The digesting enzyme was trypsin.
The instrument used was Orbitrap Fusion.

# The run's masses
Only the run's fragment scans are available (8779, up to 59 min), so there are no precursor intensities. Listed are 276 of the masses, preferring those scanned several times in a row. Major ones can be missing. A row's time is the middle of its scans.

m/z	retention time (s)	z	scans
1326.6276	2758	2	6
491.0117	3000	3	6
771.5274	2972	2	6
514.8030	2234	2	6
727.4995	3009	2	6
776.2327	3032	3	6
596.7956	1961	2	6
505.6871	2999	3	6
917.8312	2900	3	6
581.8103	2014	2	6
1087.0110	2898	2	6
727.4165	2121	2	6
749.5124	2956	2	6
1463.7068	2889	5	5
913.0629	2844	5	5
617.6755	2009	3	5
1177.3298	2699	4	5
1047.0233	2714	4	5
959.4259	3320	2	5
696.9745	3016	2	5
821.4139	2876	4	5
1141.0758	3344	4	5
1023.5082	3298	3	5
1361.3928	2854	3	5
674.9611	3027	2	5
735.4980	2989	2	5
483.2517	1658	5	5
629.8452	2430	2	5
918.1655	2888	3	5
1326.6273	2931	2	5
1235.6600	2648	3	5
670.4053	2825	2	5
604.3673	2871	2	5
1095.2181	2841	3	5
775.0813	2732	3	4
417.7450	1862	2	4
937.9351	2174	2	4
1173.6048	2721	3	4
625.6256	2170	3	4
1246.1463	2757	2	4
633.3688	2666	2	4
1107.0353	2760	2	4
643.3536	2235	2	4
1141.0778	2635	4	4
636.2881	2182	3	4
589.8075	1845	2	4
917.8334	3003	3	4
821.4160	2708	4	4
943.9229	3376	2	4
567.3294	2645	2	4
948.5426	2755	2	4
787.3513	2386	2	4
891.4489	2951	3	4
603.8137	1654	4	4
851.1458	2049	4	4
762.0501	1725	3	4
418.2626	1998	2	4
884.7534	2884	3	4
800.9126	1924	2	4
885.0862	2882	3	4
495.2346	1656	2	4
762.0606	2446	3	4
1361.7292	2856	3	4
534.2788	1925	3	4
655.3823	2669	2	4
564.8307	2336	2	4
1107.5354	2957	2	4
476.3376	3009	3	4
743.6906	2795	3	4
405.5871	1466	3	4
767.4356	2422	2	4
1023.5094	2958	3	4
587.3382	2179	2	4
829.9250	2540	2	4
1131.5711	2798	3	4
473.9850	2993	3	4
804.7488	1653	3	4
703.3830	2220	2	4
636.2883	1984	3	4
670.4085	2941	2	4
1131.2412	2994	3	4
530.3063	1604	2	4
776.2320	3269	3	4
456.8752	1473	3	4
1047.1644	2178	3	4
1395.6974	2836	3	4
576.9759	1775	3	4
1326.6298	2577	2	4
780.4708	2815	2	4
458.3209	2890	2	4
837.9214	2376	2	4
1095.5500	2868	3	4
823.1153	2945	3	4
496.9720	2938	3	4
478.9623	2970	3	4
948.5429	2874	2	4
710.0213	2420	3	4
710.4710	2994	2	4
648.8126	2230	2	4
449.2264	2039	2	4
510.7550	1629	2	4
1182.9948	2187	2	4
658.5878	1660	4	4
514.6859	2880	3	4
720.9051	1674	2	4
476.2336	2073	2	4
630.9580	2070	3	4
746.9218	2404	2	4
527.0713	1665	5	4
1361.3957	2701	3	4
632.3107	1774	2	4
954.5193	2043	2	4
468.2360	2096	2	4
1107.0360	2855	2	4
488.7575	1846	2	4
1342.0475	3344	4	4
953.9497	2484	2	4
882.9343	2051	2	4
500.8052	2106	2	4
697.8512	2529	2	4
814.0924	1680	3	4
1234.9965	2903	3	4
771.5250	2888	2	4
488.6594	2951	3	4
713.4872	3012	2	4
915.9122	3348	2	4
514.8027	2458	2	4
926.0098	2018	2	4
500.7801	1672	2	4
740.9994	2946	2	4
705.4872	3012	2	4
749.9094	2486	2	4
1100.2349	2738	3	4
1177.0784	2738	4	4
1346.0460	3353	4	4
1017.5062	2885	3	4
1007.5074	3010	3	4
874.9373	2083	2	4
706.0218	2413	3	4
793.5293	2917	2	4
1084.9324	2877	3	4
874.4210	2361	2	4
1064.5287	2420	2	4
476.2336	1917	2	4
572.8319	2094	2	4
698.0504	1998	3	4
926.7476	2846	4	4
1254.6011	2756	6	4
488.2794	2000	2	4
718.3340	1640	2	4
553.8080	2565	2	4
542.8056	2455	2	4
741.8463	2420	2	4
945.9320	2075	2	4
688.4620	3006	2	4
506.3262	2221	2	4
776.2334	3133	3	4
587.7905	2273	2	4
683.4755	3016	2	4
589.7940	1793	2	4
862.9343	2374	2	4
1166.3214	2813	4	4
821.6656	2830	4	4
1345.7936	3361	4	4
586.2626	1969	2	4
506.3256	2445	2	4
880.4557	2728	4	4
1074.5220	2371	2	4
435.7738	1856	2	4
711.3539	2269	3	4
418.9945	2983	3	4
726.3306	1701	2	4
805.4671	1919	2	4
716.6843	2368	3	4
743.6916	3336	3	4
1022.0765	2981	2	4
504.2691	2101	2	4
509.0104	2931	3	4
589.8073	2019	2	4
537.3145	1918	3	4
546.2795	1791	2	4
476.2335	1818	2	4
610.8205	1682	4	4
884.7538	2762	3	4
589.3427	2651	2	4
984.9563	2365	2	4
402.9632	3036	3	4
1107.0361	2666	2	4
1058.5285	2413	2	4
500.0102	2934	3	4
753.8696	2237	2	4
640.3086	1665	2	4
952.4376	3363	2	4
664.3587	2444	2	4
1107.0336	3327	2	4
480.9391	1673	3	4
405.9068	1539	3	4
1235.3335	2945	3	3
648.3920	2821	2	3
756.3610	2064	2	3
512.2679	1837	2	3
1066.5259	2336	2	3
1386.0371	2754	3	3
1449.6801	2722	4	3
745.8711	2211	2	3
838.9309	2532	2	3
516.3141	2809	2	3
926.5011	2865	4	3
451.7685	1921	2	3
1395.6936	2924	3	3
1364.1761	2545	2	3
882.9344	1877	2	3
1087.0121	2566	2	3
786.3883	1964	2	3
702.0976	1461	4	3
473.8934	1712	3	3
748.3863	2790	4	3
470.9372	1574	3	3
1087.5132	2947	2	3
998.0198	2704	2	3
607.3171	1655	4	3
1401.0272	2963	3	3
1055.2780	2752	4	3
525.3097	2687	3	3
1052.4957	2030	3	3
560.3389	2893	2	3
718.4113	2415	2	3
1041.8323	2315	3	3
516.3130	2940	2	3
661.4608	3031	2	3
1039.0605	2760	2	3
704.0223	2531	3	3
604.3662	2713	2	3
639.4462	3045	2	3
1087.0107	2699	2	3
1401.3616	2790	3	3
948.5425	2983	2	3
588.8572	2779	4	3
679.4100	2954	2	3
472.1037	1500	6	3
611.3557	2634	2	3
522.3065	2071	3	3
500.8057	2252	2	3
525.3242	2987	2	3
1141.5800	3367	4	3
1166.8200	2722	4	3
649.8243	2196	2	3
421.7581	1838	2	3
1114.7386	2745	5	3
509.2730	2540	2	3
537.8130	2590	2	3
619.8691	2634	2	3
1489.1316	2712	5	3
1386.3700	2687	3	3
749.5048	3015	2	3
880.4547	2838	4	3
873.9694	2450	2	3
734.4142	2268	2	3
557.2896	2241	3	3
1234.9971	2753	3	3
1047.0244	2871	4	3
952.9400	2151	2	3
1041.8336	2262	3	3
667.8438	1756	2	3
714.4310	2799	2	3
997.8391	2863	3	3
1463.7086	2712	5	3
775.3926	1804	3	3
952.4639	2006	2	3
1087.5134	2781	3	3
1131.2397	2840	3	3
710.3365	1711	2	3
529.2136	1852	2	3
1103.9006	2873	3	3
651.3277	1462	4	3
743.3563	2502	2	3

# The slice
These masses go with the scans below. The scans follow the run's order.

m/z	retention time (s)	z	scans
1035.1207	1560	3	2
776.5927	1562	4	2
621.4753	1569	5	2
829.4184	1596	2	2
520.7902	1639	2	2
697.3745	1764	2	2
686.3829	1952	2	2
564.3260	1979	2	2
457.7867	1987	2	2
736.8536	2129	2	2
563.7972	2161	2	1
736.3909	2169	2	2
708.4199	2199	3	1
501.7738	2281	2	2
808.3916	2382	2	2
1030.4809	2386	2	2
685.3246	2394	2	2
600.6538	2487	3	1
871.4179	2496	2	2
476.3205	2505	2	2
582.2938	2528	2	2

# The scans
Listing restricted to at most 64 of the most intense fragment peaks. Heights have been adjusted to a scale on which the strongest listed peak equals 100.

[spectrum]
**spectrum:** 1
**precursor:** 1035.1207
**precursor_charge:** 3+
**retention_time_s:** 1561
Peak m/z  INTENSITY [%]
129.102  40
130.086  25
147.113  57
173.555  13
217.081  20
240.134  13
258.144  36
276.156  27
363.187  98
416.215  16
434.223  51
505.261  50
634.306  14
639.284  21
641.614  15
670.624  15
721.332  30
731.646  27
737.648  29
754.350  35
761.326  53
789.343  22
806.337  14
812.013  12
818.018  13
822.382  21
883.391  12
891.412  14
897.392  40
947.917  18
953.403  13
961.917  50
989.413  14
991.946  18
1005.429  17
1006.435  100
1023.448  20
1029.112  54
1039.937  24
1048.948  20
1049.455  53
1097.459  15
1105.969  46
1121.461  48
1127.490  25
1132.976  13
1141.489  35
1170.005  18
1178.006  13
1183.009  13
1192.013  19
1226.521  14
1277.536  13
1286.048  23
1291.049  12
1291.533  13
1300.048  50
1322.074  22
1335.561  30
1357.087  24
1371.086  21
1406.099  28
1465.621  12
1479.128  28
Top candidate: RGTFYEHDDRTAASGEESSNATSEAASEK, 0.99
Assigned peaks: {"129.10": "y1-18", "130.09": "y1-17", "147.11": "y1", "217.08": "internal ES", "258.14": "y2-18", "276.16": "y2", "363.19": "y3", "416.22": "y4-18", "434.22": "y4", "505.26": "y5", "634.31": "y6", "639.28": "b10(2+)", "721.33": "y7", "754.35": "b6", "822.38": "y8", "891.41": "b7", "897.39": "b16(2+)", "953.40": "b17-17(2+)", "961.92": "b17(2+)", "989.41": "b8-17", "991.95": "y20(2+)", "1005.43": "b18(2+)", "1006.44": "b8", "1029.11": "prec-18(3+)", "1039.94": "b19-18(2+)", "1048.95": "b19(2+)", "1049.46": "y21(2+)", "1097.46": "b20-17(2+)", "1105.97": "b20(2+)", "1121.46": "b9", "1132.98": "b21-17(2+)", "1141.49": "b21(2+)", "1183.01": "b22-18(2+)", "1192.01": "b22(2+)", "1226.52": "b23-18(2+)", "1291.05": "b24-18(2+)", "1291.53": "b24-17(2+)", "1300.05": "b24(2+)", "1335.56": "b25(2+)", "1371.09": "b26(2+)", "1406.10": "b27-17(2+)", "1465.62": "y28-17(2+)", "1479.13": "b28(2+)"}

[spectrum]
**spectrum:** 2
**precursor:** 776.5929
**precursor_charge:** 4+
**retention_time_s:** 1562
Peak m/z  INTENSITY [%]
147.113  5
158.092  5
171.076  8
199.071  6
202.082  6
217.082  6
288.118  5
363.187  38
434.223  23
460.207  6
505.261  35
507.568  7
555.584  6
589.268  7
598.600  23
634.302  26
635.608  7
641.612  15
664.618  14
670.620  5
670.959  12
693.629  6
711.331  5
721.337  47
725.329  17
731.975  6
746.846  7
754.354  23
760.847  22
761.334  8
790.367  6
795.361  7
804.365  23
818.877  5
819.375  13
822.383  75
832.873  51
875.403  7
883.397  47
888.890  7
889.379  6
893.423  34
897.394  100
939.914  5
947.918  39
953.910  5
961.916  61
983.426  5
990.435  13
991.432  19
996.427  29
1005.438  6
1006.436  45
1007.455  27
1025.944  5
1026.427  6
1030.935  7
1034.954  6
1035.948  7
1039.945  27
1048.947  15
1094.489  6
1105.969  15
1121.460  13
The same neutral mass as scan 1, in a different charge state and at about the same time. Shared peaks include that scan's b20(2+), y1, y3, y4, y5, y6, y7 and y8.
Top candidate: RGTFYEHDDRTAASGEESSNATSEAASEK, 0.99
Assigned peaks: {"147.11": "y1", "158.09": "b3(2+)", "199.07": "internal ES-18", "202.08": "internal SN", "217.08": "internal ES", "288.12": "internal SEA", "363.19": "y3", "434.22": "y4", "460.21": "b11(3+)", "505.26": "y5", "507.57": "b13(3+)", "555.58": "b15(3+)", "598.60": "b16(3+)", "634.30": "y6", "641.61": "b17(3+)", "670.62": "b18(3+)", "721.34": "y7", "725.33": "b12(2+)", "754.35": "b6", "760.85": "b13(2+)", "761.33": "b21(3+)", "795.36": "b14-18(2+)", "804.37": "b14(2+)", "822.38": "y8", "832.87": "b15(2+)", "875.40": "y9-18", "888.89": "b16-17(2+)", "893.42": "y9", "897.39": "b16(2+)", "961.92": "b17(2+)", "983.43": "y20-17(2+)", "990.44": "y10-17", "996.43": "b18-18(2+)", "1005.44": "b18(2+)", "1006.44": "b8", "1007.46": "y10", "1039.95": "b19-18(2+)", "1048.95": "b19(2+)", "1094.49": "y11", "1105.97": "b20(2+)", "1121.46": "b9"}

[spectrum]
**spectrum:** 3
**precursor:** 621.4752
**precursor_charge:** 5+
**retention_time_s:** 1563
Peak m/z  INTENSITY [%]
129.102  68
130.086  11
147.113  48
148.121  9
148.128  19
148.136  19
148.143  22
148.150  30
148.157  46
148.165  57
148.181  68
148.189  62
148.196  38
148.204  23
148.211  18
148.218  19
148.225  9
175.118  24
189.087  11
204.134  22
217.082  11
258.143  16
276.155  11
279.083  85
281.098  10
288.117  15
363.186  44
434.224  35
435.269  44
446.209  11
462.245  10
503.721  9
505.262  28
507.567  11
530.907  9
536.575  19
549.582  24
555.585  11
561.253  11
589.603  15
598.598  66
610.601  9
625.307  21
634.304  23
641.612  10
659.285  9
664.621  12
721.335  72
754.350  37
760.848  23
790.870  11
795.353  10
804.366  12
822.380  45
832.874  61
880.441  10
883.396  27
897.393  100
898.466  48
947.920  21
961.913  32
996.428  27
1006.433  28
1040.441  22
Same neutral mass as scan 1, at another charge and at about the same time. Recurring here: that scan's y1, y2, y3, y4, y5, y6, y7 and y8.
Top candidate: RGTFYEHDDRTAASGEESSNATSEAASEK, 0.99
Assigned peaks: {"129.10": "y1-18", "130.09": "y1-17", "147.11": "y1", "189.09": "internal TS", "217.08": "internal ES", "258.14": "y2-18", "276.16": "y2", "288.12": "internal SEA", "363.19": "y3", "434.22": "y4", "446.21": "b7(2+)", "462.25": "b4", "503.72": "b8(2+)", "505.26": "y5", "507.57": "b13(3+)", "536.58": "b14(3+)", "555.59": "b15(3+)", "598.60": "b16(3+)", "625.31": "b5", "634.30": "y6", "641.61": "b17(3+)", "721.34": "y7", "754.35": "b6", "760.85": "b13(2+)", "795.35": "b14-18(2+)", "804.37": "b14(2+)", "822.38": "y8", "832.87": "b15(2+)", "897.39": "b16(2+)", "961.91": "b17(2+)", "996.43": "b18-18(2+)", "1006.43": "b8", "1040.44": "b19-17(2+)"}

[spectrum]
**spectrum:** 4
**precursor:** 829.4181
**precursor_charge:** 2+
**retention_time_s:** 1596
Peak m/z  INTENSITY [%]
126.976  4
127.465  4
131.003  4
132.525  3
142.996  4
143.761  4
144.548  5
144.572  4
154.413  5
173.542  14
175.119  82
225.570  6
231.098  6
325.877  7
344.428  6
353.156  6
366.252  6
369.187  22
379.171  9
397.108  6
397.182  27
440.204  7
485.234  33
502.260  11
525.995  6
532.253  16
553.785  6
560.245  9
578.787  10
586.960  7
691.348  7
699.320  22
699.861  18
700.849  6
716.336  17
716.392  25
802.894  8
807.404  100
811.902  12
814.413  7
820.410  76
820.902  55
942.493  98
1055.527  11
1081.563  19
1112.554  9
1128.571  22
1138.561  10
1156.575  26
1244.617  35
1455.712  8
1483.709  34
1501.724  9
Top candidate: ASTHYRPELTPTER, 0.99
Assigned peaks: {"175.12": "y1", "231.10": "internal TE", "369.19": "a4", "379.17": "b4-18", "397.18": "b4", "485.23": "y4-17", "502.26": "y4", "532.25": "a5", "560.25": "b5", "578.79": "b10(2+)", "691.35": "y11-17(2+)", "699.32": "b6-17", "699.86": "y11(2+)", "716.34": "b6", "716.39": "y6", "820.41": "prec-18(2+)", "820.90": "prec-17(2+)", "942.49": "y8", "1055.53": "b9", "1081.56": "y9-17", "1128.57": "a10", "1138.56": "b10-18", "1156.58": "b10", "1244.62": "y10-17", "1455.71": "a13", "1483.71": "b13"}

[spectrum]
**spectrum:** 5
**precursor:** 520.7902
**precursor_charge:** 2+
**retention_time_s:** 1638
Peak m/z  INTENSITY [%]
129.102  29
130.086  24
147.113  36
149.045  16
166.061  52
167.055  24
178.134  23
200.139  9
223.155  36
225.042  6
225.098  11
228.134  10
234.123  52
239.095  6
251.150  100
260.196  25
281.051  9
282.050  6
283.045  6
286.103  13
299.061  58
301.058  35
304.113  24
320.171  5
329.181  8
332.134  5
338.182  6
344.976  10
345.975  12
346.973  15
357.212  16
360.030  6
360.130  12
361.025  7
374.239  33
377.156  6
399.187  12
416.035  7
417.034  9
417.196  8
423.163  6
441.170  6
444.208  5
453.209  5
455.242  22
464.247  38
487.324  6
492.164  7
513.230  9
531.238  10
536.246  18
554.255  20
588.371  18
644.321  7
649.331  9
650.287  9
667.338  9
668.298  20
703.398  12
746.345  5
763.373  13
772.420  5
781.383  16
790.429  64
Top candidate: LHSDTINLK, 0.99
Assigned peaks: {"129.10": "y1-18", "130.09": "y1-17", "147.11": "y1", "200.14": "internal IN-28", "223.16": "a2", "225.10": "internal HS", "228.13": "internal IN", "251.15": "b2", "260.20": "y2", "286.10": "internal SDT-18", "304.11": "internal SDT", "320.17": "b3-18", "329.18": "internal TIN", "338.18": "b3", "357.21": "y3-17", "374.24": "y3", "417.20": "internal SDTI", "441.17": "internal HSDT", "444.21": "internal DTIN", "453.21": "b4", "455.24": "y8-18(2+)", "464.25": "y8(2+)", "487.32": "y4", "536.25": "b5-18", "554.26": "b5", "588.37": "y5", "649.33": "b6-18", "667.34": "b6", "703.40": "y6", "763.37": "b7-18", "772.42": "y7-18", "781.38": "b7", "790.43": "y7"}

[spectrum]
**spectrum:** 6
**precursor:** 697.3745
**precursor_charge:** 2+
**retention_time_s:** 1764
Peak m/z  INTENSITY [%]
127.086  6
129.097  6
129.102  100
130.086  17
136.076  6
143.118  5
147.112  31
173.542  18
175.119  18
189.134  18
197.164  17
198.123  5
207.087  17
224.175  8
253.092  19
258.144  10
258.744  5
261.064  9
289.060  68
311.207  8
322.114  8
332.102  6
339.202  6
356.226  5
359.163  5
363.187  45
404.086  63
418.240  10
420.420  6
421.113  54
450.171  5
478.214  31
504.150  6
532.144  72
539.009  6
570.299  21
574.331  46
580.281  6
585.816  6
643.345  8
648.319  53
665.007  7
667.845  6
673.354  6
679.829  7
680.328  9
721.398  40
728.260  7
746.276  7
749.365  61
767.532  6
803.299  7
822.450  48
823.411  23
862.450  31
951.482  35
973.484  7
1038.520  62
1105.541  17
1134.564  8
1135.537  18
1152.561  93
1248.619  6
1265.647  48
Top candidate: KLNSETFGVASAR[Methyl], 0.85
Assigned peaks: {"189.13": "y1", "224.18": "b2-18", "258.14": "internal VAS", "339.20": "b3-17", "356.23": "b3", "418.24": "y4", "574.33": "y6", "673.35": "b6", "721.40": "y7", "822.45": "y8", "951.48": "y9", "1038.52": "y10", "1134.56": "b11", "1135.54": "y11-17", "1152.56": "y11", "1248.62": "y12-17", "1265.65": "y12"}

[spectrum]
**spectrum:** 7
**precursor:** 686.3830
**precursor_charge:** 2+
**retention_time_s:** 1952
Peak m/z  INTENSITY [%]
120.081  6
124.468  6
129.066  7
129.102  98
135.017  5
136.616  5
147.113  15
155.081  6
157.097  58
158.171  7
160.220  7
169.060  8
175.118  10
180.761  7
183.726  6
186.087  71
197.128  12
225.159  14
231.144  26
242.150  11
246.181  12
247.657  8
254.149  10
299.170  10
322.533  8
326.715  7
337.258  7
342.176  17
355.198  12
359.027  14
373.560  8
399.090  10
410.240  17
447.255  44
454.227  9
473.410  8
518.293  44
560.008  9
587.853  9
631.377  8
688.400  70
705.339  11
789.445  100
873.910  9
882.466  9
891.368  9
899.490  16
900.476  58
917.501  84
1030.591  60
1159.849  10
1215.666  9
Top candidate: GVGQIQTGLANSVK, 0.99
Assigned peaks: {"129.10": "a2", "147.11": "y1", "157.10": "b2", "186.09": "internal GQ", "242.15": "internal QI", "246.18": "y2", "299.17": "internal GQI", "342.18": "b4", "447.26": "y4", "518.29": "y5", "631.38": "y6", "688.40": "y7", "789.45": "y8", "899.49": "y9-18", "900.48": "y9-17", "917.50": "y9", "1030.59": "y10", "1215.67": "y12"}

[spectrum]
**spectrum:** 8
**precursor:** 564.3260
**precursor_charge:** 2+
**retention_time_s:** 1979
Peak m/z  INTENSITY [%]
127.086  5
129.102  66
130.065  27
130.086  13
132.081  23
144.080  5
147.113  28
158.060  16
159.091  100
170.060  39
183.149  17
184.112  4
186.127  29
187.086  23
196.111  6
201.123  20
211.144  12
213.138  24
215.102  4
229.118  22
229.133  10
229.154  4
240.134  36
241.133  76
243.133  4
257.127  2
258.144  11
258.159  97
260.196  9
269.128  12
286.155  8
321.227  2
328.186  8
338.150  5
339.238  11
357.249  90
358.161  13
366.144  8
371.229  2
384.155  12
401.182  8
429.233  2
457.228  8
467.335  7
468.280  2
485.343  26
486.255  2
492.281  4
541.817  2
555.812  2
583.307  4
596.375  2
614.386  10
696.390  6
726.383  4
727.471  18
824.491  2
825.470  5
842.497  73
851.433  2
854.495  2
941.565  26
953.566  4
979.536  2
Top candidate: WVDLEKPLK, 0.99
Assigned peaks: {"129.10": "y1-18", "130.09": "y1-17", "147.11": "y1", "159.09": "immonium W", "183.15": "internal PL-28", "201.12": "internal DL-28", "211.14": "internal PL", "215.10": "internal VD", "229.12": "internal DL", "240.13": "internal EK-18", "243.13": "internal LE", "258.14": "internal EK", "258.16": "a2", "260.20": "y2", "286.16": "b2", "328.19": "internal VDL", "339.24": "y3-18", "357.25": "y3", "358.16": "internal DLE", "371.23": "internal LEK", "401.18": "b3", "457.23": "internal VDLE", "467.34": "y4-18", "468.28": "internal LEKP", "485.34": "y4", "486.26": "internal DLEK", "555.81": "prec-17(2+)", "596.38": "y5-18", "614.39": "y5", "727.47": "y6", "824.49": "y7-18", "825.47": "y7-17", "842.50": "y7", "851.43": "b7-17", "941.57": "y8"}

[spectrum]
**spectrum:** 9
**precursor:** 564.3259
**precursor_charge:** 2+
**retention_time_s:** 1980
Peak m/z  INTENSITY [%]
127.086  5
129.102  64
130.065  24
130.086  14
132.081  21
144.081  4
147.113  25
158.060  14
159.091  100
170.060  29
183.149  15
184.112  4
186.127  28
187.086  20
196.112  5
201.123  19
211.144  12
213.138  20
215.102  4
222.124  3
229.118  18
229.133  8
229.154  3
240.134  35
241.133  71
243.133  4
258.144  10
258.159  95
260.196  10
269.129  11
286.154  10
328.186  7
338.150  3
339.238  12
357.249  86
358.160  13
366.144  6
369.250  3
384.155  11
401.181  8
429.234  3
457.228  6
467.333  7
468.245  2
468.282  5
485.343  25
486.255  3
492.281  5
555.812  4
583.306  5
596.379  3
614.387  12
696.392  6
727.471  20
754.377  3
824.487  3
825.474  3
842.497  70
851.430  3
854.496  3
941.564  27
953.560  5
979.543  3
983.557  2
The same precursor as scan 8 and at about the same time. Recurring here: that scan's y1, y2, y3, y4, y5, y6, y7 and y8.
Top candidate: WVDLEKPLK, 0.99
Assigned peaks: {"129.10": "y1-18", "130.09": "y1-17", "147.11": "y1", "159.09": "immonium W", "183.15": "internal PL-28", "201.12": "internal DL-28", "211.14": "internal PL", "215.10": "internal VD", "229.12": "internal DL", "240.13": "internal EK-18", "243.13": "internal LE", "258.14": "internal EK", "258.16": "a2", "260.20": "y2", "286.15": "b2", "328.19": "internal VDL", "339.24": "y3-18", "357.25": "y3", "358.16": "internal DLE", "401.18": "b3", "457.23": "internal VDLE", "467.33": "y4-18", "468.28": "internal LEKP", "485.34": "y4", "486.26": "internal DLEK", "555.81": "prec-17(2+)", "596.38": "y5-18", "614.39": "y5", "727.47": "y6", "754.38": "b6-17", "824.49": "y7-18", "825.47": "y7-17", "842.50": "y7", "851.43": "b7-17", "941.56": "y8"}

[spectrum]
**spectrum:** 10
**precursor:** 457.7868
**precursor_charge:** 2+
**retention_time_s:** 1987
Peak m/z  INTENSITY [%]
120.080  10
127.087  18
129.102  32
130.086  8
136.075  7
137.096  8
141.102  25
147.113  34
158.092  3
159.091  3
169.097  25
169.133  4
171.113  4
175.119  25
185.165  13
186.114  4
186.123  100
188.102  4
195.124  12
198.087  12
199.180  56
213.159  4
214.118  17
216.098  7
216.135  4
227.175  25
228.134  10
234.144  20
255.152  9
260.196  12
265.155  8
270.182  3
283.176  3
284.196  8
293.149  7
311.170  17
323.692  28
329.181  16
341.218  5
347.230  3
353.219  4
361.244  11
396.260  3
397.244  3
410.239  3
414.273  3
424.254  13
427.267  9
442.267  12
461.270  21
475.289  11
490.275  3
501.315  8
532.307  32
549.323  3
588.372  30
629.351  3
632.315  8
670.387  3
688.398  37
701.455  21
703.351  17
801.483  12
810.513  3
Top candidate: ILGVAGGLSK, 0.99
Assigned peaks: {"129.10": "y1-18", "130.09": "y1-17", "147.11": "y1", "199.18": "a2", "216.14": "y2-18", "227.18": "b2", "228.13": "internal GVA", "234.14": "y2", "270.18": "internal LGV", "284.20": "b3", "341.22": "internal LGVA", "347.23": "y3", "461.27": "y5", "532.31": "y6", "670.39": "y8-18", "688.40": "y8", "801.48": "y9"}

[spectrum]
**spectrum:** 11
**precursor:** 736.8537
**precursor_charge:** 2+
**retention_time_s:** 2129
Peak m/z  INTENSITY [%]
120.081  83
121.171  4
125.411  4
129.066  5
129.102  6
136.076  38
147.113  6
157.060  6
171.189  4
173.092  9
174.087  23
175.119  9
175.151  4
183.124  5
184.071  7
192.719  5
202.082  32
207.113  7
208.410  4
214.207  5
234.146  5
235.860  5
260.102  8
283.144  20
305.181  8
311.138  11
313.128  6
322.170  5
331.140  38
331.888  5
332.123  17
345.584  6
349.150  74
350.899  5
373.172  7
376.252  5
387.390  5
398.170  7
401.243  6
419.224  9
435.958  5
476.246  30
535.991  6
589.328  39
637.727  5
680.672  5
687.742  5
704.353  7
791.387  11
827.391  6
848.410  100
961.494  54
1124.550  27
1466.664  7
Top candidate: NSFYLGSDIGNASK, 0.99
Assigned peaks: {"120.08": "immonium F", "129.10": "y1-18", "136.08": "immonium Y", "147.11": "y1", "174.09": "a2", "184.07": "b2-18", "202.08": "b2", "234.15": "y2", "283.14": "internal FY-28", "305.18": "y3", "311.14": "internal FY", "331.14": "b3-18", "332.12": "b3-17", "349.15": "b3", "373.17": "internal LGSD", "398.17": "internal SFY", "419.22": "y4", "476.25": "y5", "589.33": "y6", "704.35": "y7", "791.39": "y8", "848.41": "y9", "961.49": "y10", "1124.55": "y11"}

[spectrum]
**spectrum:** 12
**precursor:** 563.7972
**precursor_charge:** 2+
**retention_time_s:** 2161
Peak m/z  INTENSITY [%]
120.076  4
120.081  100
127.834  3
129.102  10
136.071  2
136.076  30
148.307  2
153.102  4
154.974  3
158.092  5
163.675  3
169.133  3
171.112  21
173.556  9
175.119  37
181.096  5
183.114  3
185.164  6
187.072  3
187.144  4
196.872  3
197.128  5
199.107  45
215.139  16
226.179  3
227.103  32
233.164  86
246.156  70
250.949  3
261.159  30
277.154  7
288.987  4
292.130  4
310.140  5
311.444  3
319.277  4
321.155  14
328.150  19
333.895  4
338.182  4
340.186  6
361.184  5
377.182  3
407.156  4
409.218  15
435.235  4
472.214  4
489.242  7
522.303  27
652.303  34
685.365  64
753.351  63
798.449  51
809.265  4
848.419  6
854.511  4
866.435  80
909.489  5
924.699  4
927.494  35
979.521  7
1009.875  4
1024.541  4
Top candidate: FLLTYQDAR, 0.99
Assigned peaks: {"120.08": "immonium F", "136.08": "immonium Y", "158.09": "y1-17", "175.12": "y1", "187.07": "internal DA", "187.14": "internal LT-28", "197.13": "internal LT-18", "215.14": "internal LT", "233.16": "a2", "246.16": "y2", "261.16": "b2", "292.13": "internal YQ", "361.18": "y3", "377.18": "y6(2+)", "407.16": "internal YQD", "472.21": "y4-17", "489.24": "y4", "652.30": "y5", "753.35": "y6", "848.42": "y7-18", "866.44": "y7", "979.52": "y8"}

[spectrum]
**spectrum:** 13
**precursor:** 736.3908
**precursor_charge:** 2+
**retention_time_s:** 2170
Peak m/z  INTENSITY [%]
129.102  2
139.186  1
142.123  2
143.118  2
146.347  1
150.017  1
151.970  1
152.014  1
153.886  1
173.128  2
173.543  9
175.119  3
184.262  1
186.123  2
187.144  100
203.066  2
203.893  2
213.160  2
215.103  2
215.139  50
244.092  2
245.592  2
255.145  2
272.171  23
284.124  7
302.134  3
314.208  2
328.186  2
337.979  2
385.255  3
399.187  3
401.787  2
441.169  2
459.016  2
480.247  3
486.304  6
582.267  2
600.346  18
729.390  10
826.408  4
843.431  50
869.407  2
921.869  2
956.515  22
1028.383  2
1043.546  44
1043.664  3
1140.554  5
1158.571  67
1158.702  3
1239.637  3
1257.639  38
Top candidate: TLVDSINENTLPR, 0.99
Assigned peaks: {"175.12": "y1", "187.14": "a2", "203.07": "internal DS", "213.16": "internal LV", "215.10": "internal VD", "215.14": "b2", "244.09": "internal NE", "255.15": "y2-17", "272.17": "y2", "284.12": "internal VDS-18", "302.13": "internal VDS", "314.21": "b3", "328.19": "internal LVD", "385.26": "y3", "486.30": "y4", "600.35": "y5", "729.39": "y6", "826.41": "y7-17", "843.43": "y7", "956.52": "y8", "1043.55": "y9", "1140.55": "y10-18", "1158.57": "y10", "1239.64": "y11-18", "1257.64": "y11"}

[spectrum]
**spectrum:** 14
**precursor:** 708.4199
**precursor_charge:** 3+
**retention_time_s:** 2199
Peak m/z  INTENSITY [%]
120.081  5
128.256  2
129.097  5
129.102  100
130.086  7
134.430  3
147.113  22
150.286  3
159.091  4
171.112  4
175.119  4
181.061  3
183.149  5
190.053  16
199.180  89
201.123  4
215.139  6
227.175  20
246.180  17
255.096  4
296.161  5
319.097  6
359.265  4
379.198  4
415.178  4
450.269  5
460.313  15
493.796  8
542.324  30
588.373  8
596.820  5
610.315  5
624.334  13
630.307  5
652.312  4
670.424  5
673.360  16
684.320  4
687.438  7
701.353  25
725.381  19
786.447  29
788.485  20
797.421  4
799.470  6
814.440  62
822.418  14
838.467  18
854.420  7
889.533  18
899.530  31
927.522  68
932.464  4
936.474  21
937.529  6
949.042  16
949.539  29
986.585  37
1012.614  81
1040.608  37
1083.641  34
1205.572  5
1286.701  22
Top candidate: LISSLREQLPPTTVQTIVK, 0.99
Assigned peaks: {"129.10": "y1-18", "130.09": "y1-17", "147.11": "y1", "199.18": "a2", "201.12": "internal IS", "215.14": "internal TI", "227.18": "b2", "246.18": "y2", "296.16": "internal PPT", "359.27": "y3", "460.31": "y4", "493.80": "y9(2+)", "542.32": "y10(2+)", "588.37": "y5", "624.33": "internal PPTTVQ", "670.42": "b6", "687.44": "y6", "788.49": "y7", "799.47": "b7", "889.53": "y8", "899.53": "a8", "927.52": "b8", "949.04": "y17(2+)", "949.54": "y17(2+) iso1", "986.59": "y9", "1012.61": "a9", "1040.61": "b9", "1083.64": "y10"}

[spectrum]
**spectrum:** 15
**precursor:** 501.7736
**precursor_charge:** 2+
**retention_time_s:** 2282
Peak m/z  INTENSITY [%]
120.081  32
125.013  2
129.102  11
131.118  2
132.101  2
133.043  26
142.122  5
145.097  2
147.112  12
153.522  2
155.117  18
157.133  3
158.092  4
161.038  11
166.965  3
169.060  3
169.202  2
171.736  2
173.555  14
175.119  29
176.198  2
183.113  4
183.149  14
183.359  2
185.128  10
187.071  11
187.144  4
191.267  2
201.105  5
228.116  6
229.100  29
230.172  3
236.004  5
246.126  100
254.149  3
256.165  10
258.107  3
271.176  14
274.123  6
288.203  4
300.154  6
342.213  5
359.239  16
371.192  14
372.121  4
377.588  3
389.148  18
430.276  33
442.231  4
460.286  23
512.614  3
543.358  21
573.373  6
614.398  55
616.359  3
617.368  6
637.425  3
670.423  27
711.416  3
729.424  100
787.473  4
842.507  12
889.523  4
Top candidate: C[Carbamidomethyl]LDALAALR, 0.99
Assigned peaks: {"133.04": "a1", "157.13": "internal AL-28", "158.09": "y1-17", "175.12": "y1", "185.13": "internal AL", "187.07": "internal DA", "246.13": "a2", "256.17": "internal ALA", "271.18": "y2-17", "274.12": "b2", "288.20": "y2", "300.15": "internal LDA", "342.21": "y3-17", "359.24": "y3", "371.19": "internal DALA", "389.15": "b3", "430.28": "y4", "543.36": "y5", "614.40": "y6", "711.42": "y7-18", "729.42": "y7", "842.51": "y8"}

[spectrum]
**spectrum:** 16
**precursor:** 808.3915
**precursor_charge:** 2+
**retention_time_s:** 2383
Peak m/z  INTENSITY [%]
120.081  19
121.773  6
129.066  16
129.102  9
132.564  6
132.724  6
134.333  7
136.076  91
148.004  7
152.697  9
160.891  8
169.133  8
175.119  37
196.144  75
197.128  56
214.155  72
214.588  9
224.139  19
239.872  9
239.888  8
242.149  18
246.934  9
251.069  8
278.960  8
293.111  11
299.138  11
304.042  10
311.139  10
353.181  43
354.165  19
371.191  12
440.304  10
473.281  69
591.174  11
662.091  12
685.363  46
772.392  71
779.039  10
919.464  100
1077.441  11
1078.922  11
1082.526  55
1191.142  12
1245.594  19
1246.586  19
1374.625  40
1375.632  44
Top candidate: QIEYYFSPDNLAR, 0.99
Assigned peaks: {"120.08": "immonium F", "136.08": "immonium Y", "175.12": "y1", "214.16": "a2", "224.14": "b2-18", "242.15": "b2", "293.11": "internal EY", "311.14": "internal YF", "353.18": "b3-18", "354.17": "b3-17", "371.19": "b3", "473.28": "y4", "685.36": "y6", "772.39": "y7", "919.46": "y8", "1082.53": "y9", "1245.59": "y10", "1246.59": "y10 iso1", "1374.63": "y11", "1375.63": "y11 iso1"}

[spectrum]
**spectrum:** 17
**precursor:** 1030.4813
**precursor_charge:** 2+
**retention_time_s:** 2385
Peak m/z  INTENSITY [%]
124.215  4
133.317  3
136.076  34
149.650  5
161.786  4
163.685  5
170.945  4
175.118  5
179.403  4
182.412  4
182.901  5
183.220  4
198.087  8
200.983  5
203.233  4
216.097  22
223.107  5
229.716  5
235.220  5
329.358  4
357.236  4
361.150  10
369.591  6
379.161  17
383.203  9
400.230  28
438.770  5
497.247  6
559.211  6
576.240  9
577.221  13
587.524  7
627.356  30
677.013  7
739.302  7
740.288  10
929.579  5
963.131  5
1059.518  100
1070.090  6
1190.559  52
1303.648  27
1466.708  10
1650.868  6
Top candidate: QSYSQYIMPYGDLNPGAR, 0.99
Assigned peaks: {"136.08": "immonium Y", "175.12": "y1", "198.09": "b2-18", "216.10": "b2", "361.15": "b3-18", "379.16": "b3", "383.20": "y4-17", "400.23": "y4", "497.25": "y5-17", "576.24": "b5-18", "577.22": "b5-17", "627.36": "y6", "739.30": "b6-18", "740.29": "b6-17", "1059.52": "y10", "1190.56": "y11", "1303.65": "y12", "1466.71": "y13"}

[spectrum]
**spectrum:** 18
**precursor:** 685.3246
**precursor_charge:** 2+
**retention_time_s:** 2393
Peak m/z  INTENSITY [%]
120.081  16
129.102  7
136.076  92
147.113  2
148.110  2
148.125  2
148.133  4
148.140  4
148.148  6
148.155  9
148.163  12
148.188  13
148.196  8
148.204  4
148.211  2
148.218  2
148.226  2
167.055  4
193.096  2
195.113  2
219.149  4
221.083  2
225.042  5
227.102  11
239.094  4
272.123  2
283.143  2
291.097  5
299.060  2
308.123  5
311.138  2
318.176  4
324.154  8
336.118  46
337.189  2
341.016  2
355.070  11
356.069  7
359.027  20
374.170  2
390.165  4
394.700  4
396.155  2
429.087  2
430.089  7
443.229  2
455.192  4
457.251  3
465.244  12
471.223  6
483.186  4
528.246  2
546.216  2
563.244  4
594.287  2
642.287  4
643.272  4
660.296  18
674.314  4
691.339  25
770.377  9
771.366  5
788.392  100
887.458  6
Top candidate: DGYFVPPEFGNK, 0.99
Assigned peaks: {"120.08": "immonium F", "129.10": "y1-18", "136.08": "immonium Y", "147.11": "y1", "195.11": "internal PP", "227.10": "internal PE", "283.14": "internal YF-28", "308.12": "a3", "311.14": "internal YF", "318.18": "y3", "324.15": "internal PPE", "336.12": "b3", "374.17": "internal PEF", "394.70": "y7(2+)", "455.19": "a4", "465.24": "y4", "471.22": "internal PPEF", "483.19": "b4", "528.25": "internal PPEFG", "594.29": "y5", "642.29": "internal PPEFGN", "674.31": "y6-17", "691.34": "y6", "770.38": "y7-18", "771.37": "y7-17", "788.39": "y7", "887.46": "y8"}

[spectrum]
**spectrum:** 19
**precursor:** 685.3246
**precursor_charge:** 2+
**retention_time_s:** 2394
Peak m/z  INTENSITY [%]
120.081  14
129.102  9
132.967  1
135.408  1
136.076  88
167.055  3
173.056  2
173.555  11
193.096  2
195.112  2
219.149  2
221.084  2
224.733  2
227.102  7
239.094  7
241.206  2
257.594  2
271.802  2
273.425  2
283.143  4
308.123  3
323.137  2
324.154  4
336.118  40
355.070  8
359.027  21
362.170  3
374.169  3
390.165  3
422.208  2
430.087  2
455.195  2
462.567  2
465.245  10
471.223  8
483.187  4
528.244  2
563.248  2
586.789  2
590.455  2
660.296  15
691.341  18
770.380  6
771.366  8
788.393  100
Same precursor as scan 18 and at about the same time. Shared peaks include that scan's b3, b4, y4, y6 and y7.
Top candidate: DGYFVPPEFGNK, 0.99
Assigned peaks: {"120.08": "immonium F", "129.10": "y1-18", "136.08": "immonium Y", "173.06": "b2", "195.11": "internal PP", "227.10": "internal PE", "308.12": "a3", "324.15": "internal PPE", "336.12": "b3", "374.17": "internal PEF", "455.20": "a4", "465.25": "y4", "471.22": "internal PPEF", "483.19": "b4", "528.24": "internal PPEFG", "691.34": "y6", "770.38": "y7-18", "771.37": "y7-17", "788.39": "y7"}

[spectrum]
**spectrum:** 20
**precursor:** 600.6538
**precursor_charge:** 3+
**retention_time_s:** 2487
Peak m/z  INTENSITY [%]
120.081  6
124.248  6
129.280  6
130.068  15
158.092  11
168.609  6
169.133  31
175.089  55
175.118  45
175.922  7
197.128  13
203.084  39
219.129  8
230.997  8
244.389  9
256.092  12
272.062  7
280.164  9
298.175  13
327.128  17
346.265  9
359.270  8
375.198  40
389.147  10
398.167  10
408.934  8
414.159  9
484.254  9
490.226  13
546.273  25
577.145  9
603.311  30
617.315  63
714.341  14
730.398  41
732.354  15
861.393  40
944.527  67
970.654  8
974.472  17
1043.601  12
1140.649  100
Top candidate: MAADGTIPVTLIASFHR, 0.99
Assigned peaks: {"120.08": "immonium F", "158.09": "y1-17", "169.13": "internal PV-28", "175.09": "a2", "175.12": "y1", "197.13": "internal PV", "203.08": "b2", "280.16": "internal PVT-18", "298.18": "internal PVT", "389.15": "b4", "546.27": "y4", "617.32": "y5", "730.40": "y6", "944.53": "y8", "1043.60": "y9", "1140.65": "y10"}
Further peaks fit a co-eluting peptide: ANQNATILLEELDAER [z=3] - y3 375.20, y4 490.23, y5 603.31, y6 732.35, y7 861.39, y8 974.47

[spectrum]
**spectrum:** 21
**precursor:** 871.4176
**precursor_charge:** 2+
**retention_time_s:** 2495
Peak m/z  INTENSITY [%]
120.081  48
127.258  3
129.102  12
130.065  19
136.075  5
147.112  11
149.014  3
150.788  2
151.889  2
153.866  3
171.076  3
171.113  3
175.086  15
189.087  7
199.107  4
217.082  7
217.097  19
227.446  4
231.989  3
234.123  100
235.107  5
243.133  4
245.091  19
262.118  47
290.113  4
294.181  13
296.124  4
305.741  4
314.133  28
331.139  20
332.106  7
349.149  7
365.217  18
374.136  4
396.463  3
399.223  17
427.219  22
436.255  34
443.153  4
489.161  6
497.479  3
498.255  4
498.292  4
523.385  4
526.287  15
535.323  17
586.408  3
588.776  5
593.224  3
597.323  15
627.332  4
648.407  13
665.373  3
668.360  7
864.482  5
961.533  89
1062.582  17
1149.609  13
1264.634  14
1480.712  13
Top candidate: NFSEDSTPTDIVAAFK, 0.99
Assigned peaks: {"120.08": "immonium F", "129.10": "y1-18", "147.11": "y1", "171.08": "internal ST-18", "171.11": "internal VA", "189.09": "internal ST", "199.11": "internal TP", "217.08": "internal SE", "217.10": "internal FS-18", "234.12": "a2", "235.11": "internal FS", "245.09": "b2-17", "262.12": "b2", "294.18": "y2", "296.12": "internal PTD-18", "314.13": "internal PTD", "331.14": "b3-18", "332.11": "internal SED", "349.15": "b3", "365.22": "y3", "399.22": "internal DIVA", "427.22": "internal PTDI", "436.26": "y4", "526.29": "internal PTDIV", "535.32": "y5", "593.22": "b5", "597.32": "internal PTDIVA", "648.41": "y6", "864.48": "y8", "961.53": "y9", "1062.58": "y10", "1149.61": "y11", "1264.63": "y12", "1480.71": "y14"}

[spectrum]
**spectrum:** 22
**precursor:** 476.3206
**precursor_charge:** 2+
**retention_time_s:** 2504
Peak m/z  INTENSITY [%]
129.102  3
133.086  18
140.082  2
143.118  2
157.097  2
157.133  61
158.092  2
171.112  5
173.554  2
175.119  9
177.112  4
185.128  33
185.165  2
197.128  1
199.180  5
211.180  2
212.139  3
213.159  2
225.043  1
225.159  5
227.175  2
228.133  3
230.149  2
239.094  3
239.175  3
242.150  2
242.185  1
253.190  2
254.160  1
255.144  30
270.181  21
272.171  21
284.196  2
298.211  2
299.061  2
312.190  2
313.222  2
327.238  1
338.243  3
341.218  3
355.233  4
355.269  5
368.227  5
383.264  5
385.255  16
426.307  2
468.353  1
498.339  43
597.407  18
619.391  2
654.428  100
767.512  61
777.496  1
Top candidate: ALLGVLLPR, 0.99
Assigned peaks: {"129.10": "internal GV-28", "143.12": "internal LG-28", "157.10": "internal GV", "157.13": "a2", "158.09": "y1-17", "171.11": "internal LG", "175.12": "y1", "185.13": "b2", "185.17": "internal VL-28", "199.18": "internal LL-28", "213.16": "internal VL", "227.18": "internal LL", "254.16": "y2-18", "255.14": "y2-17", "270.18": "internal LGV", "272.17": "y2", "284.20": "internal LLG", "298.21": "b3", "327.24": "a4", "355.23": "b4", "368.23": "y3-17", "383.26": "internal LLGV", "385.26": "y3", "498.34": "y4", "597.41": "y5", "654.43": "y6", "767.51": "y7"}

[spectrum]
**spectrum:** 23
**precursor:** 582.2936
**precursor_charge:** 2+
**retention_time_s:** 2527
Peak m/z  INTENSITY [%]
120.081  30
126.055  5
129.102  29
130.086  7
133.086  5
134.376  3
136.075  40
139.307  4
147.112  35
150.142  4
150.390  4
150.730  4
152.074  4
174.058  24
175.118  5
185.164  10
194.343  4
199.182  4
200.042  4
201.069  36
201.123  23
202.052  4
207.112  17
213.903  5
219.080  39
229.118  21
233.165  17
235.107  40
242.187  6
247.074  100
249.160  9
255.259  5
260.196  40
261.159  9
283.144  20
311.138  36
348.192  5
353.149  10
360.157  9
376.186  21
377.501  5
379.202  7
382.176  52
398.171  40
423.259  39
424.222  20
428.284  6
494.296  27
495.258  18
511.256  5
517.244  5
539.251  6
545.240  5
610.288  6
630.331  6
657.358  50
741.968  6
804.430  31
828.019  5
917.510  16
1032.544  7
Top candidate: MDLFYAYLK, 0.99
Assigned peaks: {"120.08": "immonium F", "129.10": "y1-18", "130.09": "y1-17", "136.08": "immonium Y", "147.11": "y1", "201.12": "internal DL-28", "207.11": "internal YA-28", "219.08": "a2", "229.12": "internal DL", "233.17": "internal LF-28", "235.11": "internal YA", "242.19": "y2-18", "247.07": "b2", "260.20": "y2", "261.16": "internal LF", "283.14": "internal FY-28", "311.14": "internal FY", "348.19": "internal AYL", "360.16": "b3", "376.19": "internal DLF", "382.18": "internal FYA", "398.17": "internal YAY", "423.26": "y3", "424.22": "internal LFY", "494.30": "y4", "495.26": "internal LFYA", "511.26": "internal YAYL", "539.25": "internal DLFY", "545.24": "internal FYAY", "657.36": "y5", "804.43": "y6", "917.51": "y7", "1032.54": "y8"}

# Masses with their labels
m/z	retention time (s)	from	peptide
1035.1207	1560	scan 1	RGTFYEHDDRTAASGEESSNATSEAASEK
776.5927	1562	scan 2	RGTFYEHDDRTAASGEESSNATSEAASEK
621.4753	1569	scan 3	RGTFYEHDDRTAASGEESSNATSEAASEK
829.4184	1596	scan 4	ASTHYRPELTPTER
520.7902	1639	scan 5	LHSDTINLK
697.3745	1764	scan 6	KLNSETFGVASAR[Methyl]
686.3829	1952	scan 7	GVGQIQTGLANSVK
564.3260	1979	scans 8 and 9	WVDLEKPLK
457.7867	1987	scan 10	ILGVAGGLSK
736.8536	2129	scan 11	NSFYLGSDIGNASK
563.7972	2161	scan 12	FLLTYQDAR
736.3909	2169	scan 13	TLVDSINENTLPR
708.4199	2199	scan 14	LISSLREQLPPTTVQTIVK
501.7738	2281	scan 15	C[Carbamidomethyl]LDALAALR
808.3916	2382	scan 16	QIEYYFSPDNLAR
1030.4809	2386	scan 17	QSYSQYIMPYGDLNPGAR
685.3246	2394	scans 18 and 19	DGYFVPPEFGNK
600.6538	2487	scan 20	MAADGTIPVTLIASFHR
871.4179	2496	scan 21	NFSEDSTPTDIVAAFK
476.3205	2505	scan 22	ALLGVLLPR
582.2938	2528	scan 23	MDLFYAYLK